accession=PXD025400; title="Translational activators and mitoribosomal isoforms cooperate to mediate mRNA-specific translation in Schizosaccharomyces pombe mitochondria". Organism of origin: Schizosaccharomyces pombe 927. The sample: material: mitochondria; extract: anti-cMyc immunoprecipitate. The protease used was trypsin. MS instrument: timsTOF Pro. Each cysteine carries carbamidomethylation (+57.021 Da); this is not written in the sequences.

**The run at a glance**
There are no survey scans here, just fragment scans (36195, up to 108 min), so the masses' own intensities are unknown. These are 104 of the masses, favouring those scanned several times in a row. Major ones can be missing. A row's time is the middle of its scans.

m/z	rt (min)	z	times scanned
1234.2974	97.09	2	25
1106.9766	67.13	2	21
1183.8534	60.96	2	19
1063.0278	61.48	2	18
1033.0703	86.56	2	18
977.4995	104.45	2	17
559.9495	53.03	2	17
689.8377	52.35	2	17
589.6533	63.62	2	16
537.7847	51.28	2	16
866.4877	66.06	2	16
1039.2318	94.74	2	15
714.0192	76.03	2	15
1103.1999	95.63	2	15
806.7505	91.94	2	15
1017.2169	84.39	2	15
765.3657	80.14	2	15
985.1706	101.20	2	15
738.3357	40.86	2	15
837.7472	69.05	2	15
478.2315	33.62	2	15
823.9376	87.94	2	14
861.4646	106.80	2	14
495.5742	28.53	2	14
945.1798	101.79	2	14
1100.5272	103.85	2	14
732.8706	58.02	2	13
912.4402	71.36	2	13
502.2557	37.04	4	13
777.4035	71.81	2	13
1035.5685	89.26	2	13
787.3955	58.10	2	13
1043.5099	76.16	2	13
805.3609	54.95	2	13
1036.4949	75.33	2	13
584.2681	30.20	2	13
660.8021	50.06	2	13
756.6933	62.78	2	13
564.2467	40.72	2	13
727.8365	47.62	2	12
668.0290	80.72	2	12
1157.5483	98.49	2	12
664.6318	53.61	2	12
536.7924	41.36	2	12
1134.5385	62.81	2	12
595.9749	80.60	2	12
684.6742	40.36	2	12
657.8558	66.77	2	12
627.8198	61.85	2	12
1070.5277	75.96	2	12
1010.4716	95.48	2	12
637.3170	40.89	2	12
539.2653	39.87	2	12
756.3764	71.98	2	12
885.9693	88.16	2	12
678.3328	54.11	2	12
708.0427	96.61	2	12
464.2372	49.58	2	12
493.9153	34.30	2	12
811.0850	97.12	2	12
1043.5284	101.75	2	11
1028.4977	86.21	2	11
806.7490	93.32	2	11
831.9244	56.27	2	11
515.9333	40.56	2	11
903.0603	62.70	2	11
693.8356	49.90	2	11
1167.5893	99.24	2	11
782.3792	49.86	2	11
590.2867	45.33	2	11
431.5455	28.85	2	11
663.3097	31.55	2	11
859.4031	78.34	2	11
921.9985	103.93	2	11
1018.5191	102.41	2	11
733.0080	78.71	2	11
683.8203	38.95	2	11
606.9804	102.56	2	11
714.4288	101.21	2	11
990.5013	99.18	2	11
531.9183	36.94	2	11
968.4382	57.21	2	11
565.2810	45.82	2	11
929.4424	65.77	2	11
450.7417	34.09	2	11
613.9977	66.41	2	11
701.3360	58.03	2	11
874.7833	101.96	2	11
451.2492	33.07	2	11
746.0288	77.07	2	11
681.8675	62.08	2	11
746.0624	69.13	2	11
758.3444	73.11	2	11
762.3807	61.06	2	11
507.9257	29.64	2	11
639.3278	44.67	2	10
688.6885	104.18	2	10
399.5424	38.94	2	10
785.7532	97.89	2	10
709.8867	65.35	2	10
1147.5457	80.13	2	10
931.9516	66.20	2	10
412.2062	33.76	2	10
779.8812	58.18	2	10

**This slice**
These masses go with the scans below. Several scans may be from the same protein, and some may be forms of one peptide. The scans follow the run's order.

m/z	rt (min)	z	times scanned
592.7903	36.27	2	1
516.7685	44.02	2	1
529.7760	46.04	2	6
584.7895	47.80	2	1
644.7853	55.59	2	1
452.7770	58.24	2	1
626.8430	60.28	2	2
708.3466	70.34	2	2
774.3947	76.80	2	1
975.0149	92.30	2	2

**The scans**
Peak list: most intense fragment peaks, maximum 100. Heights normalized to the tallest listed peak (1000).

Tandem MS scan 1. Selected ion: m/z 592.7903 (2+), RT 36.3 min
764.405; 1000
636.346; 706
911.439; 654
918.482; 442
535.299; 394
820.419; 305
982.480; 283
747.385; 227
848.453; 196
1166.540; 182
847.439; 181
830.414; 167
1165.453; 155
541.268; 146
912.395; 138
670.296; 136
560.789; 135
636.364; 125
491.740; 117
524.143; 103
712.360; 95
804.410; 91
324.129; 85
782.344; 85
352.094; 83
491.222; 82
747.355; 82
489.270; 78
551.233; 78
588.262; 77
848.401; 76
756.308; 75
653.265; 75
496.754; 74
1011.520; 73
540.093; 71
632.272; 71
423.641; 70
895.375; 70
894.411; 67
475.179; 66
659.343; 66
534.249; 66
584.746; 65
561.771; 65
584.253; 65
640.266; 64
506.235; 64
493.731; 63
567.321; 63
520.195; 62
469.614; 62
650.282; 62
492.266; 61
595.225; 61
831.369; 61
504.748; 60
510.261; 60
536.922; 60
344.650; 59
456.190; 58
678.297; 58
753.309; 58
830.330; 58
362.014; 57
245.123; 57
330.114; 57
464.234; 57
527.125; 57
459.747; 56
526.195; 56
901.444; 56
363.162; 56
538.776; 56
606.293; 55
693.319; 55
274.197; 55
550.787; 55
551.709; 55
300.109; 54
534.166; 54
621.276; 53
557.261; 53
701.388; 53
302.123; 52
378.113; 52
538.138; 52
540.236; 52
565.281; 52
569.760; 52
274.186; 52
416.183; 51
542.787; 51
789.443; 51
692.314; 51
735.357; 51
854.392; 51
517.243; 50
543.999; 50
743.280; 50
Peak annotations: 274.186 is y2 | 535.299 is y4 | 636.346 is y5 | 764.405 is y6 | 911.439 is y7 | 982.480 is y8 | 491.740 is y8++ | 650.282 is b6 | 747.385 is y6-NH3 | 847.439 is y7-CH4SO | 894.411 is y7-NH3 | 918.482 is y8-CH4SO | 459.747 is y8-CH4SO++ | 632.272 is b6-H2O | 560.789 is precursor-CH4SO++ | 491.222 is internal-QTNF
Suggested sequence: TTAM(ox)QTNFVR (high)
From: Uncharacterized protein C3C7.01c (SPAC3C7.01c, O14127)

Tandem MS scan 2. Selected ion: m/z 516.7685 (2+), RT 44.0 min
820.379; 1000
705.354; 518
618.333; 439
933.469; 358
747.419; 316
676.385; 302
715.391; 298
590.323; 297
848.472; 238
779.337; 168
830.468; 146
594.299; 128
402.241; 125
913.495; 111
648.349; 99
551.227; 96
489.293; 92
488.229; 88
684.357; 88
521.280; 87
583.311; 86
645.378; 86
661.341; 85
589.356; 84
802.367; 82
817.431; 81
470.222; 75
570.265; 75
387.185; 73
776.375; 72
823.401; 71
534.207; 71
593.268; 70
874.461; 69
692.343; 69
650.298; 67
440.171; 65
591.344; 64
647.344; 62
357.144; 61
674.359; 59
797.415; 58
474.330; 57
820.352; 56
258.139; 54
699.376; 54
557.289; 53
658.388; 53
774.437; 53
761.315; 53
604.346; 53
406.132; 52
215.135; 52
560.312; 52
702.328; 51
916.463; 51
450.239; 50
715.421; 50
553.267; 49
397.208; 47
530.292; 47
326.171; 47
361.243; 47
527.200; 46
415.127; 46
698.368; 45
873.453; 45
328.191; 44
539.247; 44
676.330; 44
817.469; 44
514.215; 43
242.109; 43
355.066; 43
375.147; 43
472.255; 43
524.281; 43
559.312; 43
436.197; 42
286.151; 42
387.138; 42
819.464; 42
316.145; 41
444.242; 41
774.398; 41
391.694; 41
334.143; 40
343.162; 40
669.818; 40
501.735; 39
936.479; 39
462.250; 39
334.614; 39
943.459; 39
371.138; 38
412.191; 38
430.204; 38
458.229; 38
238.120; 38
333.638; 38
Peak annotations: 402.241 is y4 | 590.323 is y6 | 705.354 is y7 | 820.379 is y8 | 933.469 is y9 | 328.191 is b3 | 472.255 is y5-NH3 | 802.367 is y8-H2O | 458.229 is y9-H2O++
Suggested sequence: VLDDTSIGGR (high)
From: 3-isopropylmalate dehydrogenase (leu1, P18869)

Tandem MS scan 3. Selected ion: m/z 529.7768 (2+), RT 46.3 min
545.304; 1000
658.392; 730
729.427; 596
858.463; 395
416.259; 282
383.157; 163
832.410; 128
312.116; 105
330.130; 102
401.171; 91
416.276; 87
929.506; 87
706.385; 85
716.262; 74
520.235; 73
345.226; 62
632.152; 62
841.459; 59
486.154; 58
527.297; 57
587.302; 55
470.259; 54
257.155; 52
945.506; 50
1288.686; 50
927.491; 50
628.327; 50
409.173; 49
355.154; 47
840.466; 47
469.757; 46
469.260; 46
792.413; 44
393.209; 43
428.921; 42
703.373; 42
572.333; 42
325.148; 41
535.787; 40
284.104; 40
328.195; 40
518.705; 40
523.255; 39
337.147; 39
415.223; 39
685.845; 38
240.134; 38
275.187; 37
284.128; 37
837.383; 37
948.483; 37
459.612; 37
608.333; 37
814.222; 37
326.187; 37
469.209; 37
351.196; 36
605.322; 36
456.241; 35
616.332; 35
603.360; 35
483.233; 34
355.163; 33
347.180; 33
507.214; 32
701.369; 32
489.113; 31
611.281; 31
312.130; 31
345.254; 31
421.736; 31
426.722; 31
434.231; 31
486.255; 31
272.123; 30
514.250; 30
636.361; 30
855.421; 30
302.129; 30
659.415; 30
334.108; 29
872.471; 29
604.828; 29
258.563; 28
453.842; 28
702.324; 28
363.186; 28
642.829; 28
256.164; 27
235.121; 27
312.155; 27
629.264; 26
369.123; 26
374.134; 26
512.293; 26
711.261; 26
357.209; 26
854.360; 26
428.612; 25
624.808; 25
Peak annotations: 345.226 is y3 | 416.259 is y4 | 545.304 is y5 | 658.392 is y6 | 729.427 is y7 | 858.463 is y8 | 929.506 is y9 | 330.130 is b3 | 401.171 is b4 | 514.250 is b5 | 328.195 is y3-NH3 | 527.297 is y5-H2O | 840.466 is y8-H2O | 312.116 is b3-H2O | 383.157 is b4-H2O | 302.129 is a3 | 486.255 is a5 | 272.123 is internal-AEA
Suggested sequence: EAEAIEAAVR (high)
From: 3-isopropylmalate dehydrogenase (leu1, P18869)

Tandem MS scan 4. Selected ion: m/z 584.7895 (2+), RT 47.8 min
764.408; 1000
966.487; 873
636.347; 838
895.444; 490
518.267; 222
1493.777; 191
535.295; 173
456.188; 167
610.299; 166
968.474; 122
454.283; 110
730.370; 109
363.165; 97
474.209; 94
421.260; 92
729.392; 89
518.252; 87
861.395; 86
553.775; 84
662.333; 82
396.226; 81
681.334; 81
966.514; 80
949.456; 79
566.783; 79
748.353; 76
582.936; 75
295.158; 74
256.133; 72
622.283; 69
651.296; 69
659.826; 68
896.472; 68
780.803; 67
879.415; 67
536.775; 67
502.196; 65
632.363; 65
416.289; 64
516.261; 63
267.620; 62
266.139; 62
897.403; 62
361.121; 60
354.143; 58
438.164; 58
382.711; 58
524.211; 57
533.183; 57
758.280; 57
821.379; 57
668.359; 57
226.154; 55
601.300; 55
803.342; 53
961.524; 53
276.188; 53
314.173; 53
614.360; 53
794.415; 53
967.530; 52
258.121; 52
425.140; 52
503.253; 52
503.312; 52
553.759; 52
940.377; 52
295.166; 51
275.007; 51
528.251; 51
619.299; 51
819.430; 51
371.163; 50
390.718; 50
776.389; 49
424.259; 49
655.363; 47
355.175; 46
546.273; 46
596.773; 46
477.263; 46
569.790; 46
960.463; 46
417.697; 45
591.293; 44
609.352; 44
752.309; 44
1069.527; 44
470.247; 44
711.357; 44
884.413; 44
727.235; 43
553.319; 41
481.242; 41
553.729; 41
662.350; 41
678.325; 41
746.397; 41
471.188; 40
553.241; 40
Relative to scan 1, this peptide measures about 16.00 Da lighter. Recurring here: that scan's y4, y5 and y6. Shifted by that mass: scan 1's y7 to 895.444, y8 to 966.487.
Peak annotations: 421.260 is y3 | 535.295 is y4 | 636.347 is y5 | 764.408 is y6 | 382.711 is y6++ | 895.444 is y7 | 966.487 is y8 | 518.267 is y4-NH3 | 746.397 is y6-H2O | 949.456 is y8-NH3 | 256.133 is b3-H2O | 363.165 is internal-TNF
Suggested sequence: TTAMQTNFVR (high)
From: Uncharacterized protein C3C7.01c (SPAC3C7.01c, O14127)

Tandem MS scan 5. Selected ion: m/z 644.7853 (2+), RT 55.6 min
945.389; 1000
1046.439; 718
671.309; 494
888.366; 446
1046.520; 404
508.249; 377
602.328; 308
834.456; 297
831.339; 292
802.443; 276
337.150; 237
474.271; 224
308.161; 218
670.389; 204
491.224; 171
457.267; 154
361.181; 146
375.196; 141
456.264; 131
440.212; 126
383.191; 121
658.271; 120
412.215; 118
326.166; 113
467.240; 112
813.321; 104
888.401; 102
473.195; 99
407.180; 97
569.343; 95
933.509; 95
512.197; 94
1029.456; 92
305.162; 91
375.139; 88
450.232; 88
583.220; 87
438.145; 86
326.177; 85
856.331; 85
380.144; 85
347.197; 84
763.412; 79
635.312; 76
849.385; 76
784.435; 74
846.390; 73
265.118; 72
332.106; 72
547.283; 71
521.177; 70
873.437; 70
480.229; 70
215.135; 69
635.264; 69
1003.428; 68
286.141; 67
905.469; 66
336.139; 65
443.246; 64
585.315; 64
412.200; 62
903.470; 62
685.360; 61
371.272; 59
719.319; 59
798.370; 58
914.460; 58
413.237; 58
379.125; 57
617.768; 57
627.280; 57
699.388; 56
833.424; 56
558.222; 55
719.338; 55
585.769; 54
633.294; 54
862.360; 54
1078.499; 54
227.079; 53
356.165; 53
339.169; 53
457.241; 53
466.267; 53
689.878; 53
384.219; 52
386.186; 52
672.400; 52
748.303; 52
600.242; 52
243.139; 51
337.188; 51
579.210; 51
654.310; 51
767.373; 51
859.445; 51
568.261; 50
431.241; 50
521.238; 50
Peak annotations: 361.181 is y3 | 508.249 is y4 | 671.309 is y5 | 831.339 is y6 | 888.366 is y7 | 945.389 is y8 | 473.195 is y8++ | 1046.439 is y9 | 491.224 is y4-NH3 | 813.321 is y6-H2O | 326.166 is b3-H2O | 383.191 is b4-H2O | 440.212 is b5-H2O | 600.242 is b6-H2O | 215.135 is a2 | 438.145 is internal-GGCY
Suggested sequence: ELTGGCYFGER (high)
From: 3-isopropylmalate dehydrogenase (leu1, P18869)

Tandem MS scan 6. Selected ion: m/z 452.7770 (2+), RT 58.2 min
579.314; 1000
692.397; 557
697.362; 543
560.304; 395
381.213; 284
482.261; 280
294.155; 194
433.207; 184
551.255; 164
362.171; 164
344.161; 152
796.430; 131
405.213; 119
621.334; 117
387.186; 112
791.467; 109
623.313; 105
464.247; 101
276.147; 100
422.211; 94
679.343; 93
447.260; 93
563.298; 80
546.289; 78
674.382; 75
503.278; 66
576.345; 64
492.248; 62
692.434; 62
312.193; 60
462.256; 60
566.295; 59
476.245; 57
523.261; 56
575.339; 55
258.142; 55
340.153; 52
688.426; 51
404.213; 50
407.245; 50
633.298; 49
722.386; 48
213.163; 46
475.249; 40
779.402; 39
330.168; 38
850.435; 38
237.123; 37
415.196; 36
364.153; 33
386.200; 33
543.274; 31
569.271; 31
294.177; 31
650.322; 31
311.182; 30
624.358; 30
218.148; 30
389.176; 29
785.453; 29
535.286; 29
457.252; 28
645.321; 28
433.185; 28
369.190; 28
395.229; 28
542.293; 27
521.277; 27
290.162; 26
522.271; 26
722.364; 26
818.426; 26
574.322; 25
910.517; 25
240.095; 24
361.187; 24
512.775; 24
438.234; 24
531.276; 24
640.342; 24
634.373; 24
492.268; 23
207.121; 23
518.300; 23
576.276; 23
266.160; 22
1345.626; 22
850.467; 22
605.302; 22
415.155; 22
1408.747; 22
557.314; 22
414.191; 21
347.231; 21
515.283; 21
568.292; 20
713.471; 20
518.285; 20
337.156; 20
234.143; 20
Peak annotations: 218.148 is y2 | 381.213 is y3 | 482.261 is y4 | 579.314 is y5 | 290.162 is y5++ | 692.397 is y6 | 791.467 is y7 | 213.163 is b2 | 464.247 is y4-H2O | 674.382 is y6-H2O | 312.193 is internal-LPT | 344.161 is internal-PTY-H2O | 362.171 is internal-PTY | 433.207 is internal-PTYA
Suggested sequence: LVLPTYAK (high)
From: Uncharacterized protein C3C7.01c (SPAC3C7.01c, O14127)

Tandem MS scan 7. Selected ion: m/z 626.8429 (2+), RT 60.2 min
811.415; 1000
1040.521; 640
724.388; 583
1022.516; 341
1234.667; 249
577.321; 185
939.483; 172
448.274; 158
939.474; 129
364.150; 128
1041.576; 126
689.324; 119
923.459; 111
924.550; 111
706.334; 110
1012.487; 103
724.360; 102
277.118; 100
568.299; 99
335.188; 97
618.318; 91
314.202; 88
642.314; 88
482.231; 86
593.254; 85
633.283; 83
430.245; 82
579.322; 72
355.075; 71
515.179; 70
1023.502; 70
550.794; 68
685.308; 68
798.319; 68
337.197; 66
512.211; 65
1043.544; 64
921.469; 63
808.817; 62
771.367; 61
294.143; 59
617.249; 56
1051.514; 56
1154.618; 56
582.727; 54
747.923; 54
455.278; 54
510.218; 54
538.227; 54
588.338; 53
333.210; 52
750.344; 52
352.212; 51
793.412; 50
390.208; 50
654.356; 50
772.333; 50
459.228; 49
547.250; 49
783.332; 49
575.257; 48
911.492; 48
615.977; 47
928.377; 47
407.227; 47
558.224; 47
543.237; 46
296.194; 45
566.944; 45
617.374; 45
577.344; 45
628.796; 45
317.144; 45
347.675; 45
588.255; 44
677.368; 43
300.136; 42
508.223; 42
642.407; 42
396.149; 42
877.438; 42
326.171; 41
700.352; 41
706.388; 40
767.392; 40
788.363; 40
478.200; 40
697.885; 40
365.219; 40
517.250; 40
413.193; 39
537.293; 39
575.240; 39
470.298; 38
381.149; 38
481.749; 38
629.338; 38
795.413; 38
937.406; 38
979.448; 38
Peak annotations: 335.188 is y3 | 448.274 is y4 | 577.321 is y5 | 724.388 is y6 | 811.415 is y7 | 939.483 is y8 | 1040.521 is y9 | 314.202 is b3 | 706.388 is y6-H2O | 793.412 is y7-H2O | 921.469 is y8-H2O | 1022.516 is y9-H2O | 1023.502 is y9-NH3 | 568.299 is y10-H2O++ | 296.194 is b3-H2O | 788.363 is b7-NH3 | 618.318 is precursor-NH3++ | 277.118 is internal-FE | 317.144 is internal-TQS | 364.150 is internal-SFE
Suggested sequence: VLTQSFELTSK (high)
From: Uncharacterized protein C3C7.01c (SPAC3C7.01c, O14127)

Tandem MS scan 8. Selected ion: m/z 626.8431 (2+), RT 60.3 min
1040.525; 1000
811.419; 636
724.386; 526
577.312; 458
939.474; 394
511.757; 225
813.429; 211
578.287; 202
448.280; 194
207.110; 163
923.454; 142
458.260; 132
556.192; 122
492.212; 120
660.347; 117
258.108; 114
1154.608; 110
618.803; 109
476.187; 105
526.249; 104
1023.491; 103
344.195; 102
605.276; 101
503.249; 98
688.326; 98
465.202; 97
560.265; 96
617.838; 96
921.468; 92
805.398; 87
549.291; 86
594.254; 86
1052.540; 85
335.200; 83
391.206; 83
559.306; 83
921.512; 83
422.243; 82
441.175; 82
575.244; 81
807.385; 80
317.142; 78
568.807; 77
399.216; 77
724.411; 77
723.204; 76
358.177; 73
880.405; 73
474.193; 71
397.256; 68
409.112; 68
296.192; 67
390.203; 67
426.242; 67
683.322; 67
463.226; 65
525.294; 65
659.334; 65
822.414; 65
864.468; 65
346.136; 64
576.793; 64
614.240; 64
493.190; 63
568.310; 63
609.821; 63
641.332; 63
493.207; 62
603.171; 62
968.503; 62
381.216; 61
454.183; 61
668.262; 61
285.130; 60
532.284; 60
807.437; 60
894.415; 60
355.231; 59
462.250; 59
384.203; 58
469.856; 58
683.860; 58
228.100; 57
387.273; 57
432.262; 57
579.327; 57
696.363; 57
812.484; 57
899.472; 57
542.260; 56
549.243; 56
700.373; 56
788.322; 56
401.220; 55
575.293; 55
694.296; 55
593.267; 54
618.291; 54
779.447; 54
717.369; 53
The same precursor as scan 7 and at about the same time. Shared peaks include that scan's y4, y5, y6, y7, y8 and y9.
Peak annotations: 448.280 is y4 | 577.312 is y5 | 724.386 is y6 | 811.419 is y7 | 939.474 is y8 | 1040.525 is y9 | 805.398 is b7 | 559.306 is y5-H2O | 921.468 is y8-H2O | 1023.491 is y9-NH3 | 511.757 is y9-H2O++ | 568.310 is y10-H2O++ | 296.192 is b3-H2O | 659.334 is b6-NH3 | 617.838 is precursor-H2O++ | 317.142 is internal-TQS | 390.203 is internal-FEL | 568.807 is y10-H2O++ M+1
Suggested sequence: VLTQSFELTSK (high)
From: Uncharacterized protein C3C7.01c (SPAC3C7.01c, O14127)

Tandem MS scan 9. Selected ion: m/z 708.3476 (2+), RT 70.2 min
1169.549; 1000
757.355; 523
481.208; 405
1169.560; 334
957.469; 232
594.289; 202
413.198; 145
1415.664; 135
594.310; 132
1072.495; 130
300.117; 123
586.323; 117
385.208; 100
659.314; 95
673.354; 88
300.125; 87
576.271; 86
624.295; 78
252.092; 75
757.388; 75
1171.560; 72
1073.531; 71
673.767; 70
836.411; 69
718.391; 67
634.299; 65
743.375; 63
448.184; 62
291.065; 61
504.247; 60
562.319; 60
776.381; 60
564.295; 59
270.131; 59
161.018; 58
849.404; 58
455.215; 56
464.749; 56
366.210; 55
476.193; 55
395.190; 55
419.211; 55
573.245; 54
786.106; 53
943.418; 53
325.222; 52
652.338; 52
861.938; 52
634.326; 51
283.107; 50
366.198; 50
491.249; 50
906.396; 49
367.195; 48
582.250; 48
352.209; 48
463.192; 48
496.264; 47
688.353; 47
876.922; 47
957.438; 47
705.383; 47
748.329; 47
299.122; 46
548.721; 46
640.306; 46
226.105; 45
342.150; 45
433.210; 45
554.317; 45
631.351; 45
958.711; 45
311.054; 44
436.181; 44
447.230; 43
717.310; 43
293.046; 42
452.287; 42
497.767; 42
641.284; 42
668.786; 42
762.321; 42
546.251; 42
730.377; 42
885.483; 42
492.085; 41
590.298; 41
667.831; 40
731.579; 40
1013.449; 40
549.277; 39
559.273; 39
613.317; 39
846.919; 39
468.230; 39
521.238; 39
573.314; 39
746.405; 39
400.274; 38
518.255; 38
Peak annotations: 481.208 is y4 | 594.289 is y5 | 757.355 is y6 | 957.469 is y8 | 1072.495 is y9 | 1169.549 is y10 | 546.251 is b5 | 463.192 is y4-H2O | 300.117 is internal-PDS | 448.184 is internal-LSCS
Suggested sequence: VFPDSIYLSCSK (high)
From: Uncharacterized protein C3C7.01c (SPAC3C7.01c, O14127)

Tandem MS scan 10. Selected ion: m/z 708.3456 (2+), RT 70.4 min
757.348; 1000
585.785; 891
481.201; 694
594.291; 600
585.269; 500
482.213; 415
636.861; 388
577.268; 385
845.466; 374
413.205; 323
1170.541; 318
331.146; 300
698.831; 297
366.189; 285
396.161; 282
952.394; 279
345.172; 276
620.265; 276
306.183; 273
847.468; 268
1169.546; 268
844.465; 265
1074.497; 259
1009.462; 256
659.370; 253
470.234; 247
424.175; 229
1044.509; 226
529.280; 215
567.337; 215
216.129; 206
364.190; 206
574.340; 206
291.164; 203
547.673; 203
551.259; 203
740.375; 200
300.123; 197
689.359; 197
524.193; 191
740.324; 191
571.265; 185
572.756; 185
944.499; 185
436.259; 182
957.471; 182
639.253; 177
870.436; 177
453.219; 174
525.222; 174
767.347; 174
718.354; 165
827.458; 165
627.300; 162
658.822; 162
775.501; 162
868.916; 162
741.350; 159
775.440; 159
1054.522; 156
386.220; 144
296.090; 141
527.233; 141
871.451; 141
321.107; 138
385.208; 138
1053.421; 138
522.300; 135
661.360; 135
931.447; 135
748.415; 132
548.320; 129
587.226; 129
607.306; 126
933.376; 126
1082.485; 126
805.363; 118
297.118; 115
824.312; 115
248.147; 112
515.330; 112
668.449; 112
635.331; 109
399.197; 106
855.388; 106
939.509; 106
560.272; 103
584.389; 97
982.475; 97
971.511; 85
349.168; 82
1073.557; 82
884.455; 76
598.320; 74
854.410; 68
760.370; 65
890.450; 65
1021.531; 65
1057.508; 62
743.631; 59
The same precursor as scan 9 and at about the same time. The peaks in common include scan 9's y4, y5, y6, y8 and y10.
Peak annotations: 481.201 is y4 | 594.291 is y5 | 757.348 is y6 | 870.436 is y7 | 957.471 is y8 | 1169.546 is y10 | 585.269 is y10++ | 658.822 is y11++ | 577.268 is y5-NH3 | 740.324 is y6-NH3 | 470.234 is y8-H2O++ | 1170.541 is y10 M+1
Suggested sequence: VFPDSIYLSCSK (high)
From: Uncharacterized protein C3C7.01c (SPAC3C7.01c, O14127)

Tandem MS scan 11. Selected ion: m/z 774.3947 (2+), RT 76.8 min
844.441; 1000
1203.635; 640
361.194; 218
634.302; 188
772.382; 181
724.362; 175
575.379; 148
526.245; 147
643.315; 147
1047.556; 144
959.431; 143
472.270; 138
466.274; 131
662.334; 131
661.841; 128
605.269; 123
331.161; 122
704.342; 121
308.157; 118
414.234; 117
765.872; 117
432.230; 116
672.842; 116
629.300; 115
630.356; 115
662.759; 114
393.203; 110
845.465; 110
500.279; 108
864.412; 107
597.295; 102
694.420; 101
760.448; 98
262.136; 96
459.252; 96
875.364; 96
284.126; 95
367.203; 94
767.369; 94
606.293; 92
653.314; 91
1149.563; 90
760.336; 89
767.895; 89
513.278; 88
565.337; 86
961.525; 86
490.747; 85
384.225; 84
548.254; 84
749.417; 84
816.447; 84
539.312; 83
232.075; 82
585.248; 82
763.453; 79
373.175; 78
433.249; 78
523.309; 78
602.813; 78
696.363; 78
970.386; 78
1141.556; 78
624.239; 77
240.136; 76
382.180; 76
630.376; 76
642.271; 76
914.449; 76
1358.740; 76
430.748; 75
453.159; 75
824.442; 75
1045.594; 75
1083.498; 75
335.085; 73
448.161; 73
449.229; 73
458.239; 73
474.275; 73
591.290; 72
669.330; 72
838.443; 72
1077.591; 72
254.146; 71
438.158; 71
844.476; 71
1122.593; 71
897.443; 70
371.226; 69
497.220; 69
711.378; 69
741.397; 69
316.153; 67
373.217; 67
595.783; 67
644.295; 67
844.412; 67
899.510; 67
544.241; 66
Peak annotations: 634.302 is y6 | 844.441 is y8 | 232.075 is b2 | 605.269 is b5 | 704.342 is b6 | 316.153 is y3-NH3 | 414.234 is y4-H2O | 765.872 is precursor-NH3++
Suggested sequence: ACIPYVPLSDVDAK (fairly high)
From: Nucleoporin nup85 (nup85, Q9UUE5)

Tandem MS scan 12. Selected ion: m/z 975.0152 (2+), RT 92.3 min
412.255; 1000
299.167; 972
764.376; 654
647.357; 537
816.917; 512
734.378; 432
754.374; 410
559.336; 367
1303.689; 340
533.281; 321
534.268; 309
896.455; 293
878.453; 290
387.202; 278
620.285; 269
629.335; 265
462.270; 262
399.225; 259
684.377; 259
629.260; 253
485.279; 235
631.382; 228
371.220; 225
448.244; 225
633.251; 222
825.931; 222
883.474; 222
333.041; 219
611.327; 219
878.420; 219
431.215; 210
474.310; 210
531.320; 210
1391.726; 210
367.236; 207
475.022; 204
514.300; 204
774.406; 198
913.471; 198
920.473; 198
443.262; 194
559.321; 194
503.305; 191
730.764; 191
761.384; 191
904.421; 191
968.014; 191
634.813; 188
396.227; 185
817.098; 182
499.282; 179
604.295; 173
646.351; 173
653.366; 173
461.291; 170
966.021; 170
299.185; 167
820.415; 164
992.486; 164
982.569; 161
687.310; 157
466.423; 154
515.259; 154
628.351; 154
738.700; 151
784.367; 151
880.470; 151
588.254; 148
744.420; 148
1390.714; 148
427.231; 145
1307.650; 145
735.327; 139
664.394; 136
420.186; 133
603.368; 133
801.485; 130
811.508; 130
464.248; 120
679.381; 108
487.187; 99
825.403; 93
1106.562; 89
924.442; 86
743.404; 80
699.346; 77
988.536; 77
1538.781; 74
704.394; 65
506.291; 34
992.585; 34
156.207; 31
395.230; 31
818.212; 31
Peak annotations: 764.376 is y6 | 992.486 is y8 | 1303.689 is y11 | 1390.714 is y12 | 825.931 is y14++ | 299.167 is b3 | 412.255 is b4 | 559.321 is b5 | 646.351 is b6 | 743.404 is b7 | 485.279 is y4-H2O | 816.917 is y14-H2O++ | 395.230 is b4-NH3 | 628.351 is b6-H2O | 629.335 is b6-NH3 | 966.021 is precursor-H2O++ | 399.225 is internal-SPTL | 1391.726 is y12 M+1
Suggested sequence: GQILFSPTLDLTCSLQR (fairly high)
From: Uncharacterized protein C3C7.01c (SPAC3C7.01c, O14127)

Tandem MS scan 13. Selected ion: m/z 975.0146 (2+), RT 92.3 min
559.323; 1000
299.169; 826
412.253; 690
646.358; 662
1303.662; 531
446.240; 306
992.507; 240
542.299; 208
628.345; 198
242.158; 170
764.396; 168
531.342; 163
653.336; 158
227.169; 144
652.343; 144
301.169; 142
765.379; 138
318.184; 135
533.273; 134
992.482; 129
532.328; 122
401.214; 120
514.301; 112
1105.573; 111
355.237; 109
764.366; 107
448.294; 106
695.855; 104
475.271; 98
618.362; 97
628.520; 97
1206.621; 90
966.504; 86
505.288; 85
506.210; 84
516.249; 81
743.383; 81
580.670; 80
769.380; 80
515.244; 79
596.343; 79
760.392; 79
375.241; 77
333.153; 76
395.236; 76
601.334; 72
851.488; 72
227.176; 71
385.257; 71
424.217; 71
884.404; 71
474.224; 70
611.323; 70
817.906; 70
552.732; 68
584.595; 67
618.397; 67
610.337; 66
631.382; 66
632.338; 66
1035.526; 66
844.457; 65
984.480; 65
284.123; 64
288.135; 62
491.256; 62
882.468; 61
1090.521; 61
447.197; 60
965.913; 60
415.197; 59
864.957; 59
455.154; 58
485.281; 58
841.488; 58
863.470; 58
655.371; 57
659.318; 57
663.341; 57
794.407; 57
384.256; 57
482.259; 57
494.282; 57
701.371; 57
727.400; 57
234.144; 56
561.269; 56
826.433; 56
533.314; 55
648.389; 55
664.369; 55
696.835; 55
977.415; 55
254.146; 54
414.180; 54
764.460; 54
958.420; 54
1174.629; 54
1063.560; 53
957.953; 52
The same precursor as scan 12 and at about the same time. The peaks in common include that scan's b3, b4, b5, b6, y6, y8 and y11.
Peak annotations: 764.366 is y6 | 992.482 is y8 | 1105.573 is y9 | 1206.621 is y10 | 1303.662 is y11 | 652.343 is y11++ | 695.855 is y12++ | 769.380 is y13++ | 882.468 is y15++ | 299.169 is b3 | 412.253 is b4 | 559.323 is b5 | 646.358 is b6 | 844.457 is b8 | 485.281 is y4-H2O | 760.392 is y13-H2O++ | 395.236 is b4-NH3 | 542.299 is b5-NH3 | 628.345 is b6-H2O | 826.433 is b8-H2O | 618.362 is a6 | 966.504 is precursor-NH3++ | 227.176 is internal-IL
Suggested sequence: GQILFSPTLDLTCSLQR (high)
From: Uncharacterized protein C3C7.01c (SPAC3C7.01c, O14127)

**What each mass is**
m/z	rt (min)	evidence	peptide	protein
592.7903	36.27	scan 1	TTAM(ox)QTNFVR	SPAC3C7.01c
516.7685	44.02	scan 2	VLDDTSIGGR	leu1
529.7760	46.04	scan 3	EAEAIEAAVR	leu1
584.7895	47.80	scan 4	TTAMQTNFVR	SPAC3C7.01c
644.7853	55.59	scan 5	ELTGGCYFGER	leu1
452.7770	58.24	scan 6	LVLPTYAK	SPAC3C7.01c
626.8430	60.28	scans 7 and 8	VLTQSFELTSK	SPAC3C7.01c
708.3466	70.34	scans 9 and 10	VFPDSIYLSCSK	SPAC3C7.01c
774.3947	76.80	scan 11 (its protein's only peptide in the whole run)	ACIPYVPLSDVDAK	nup85 (rests on one peptide)
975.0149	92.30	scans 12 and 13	GQILFSPTLDLTCSLQR	SPAC3C7.01c

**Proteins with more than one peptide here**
- Scans 1, 4, 6, 7, 8, 9, 10, 12 and 13: 5 peptides of Uncharacterized protein C3C7.01c (SPAC3C7.01c, O14127). These scans cover residues 7-18, 123-139, 142-152, 375-384 and 574-581 of its 611 residues.
- Scans 2, 3 and 5: 3 peptides of 3-isopropylmalate dehydrogenase (leu1, P18869). These scans cover residues 136-146, 323-332 and 334-343 of its 371 residues.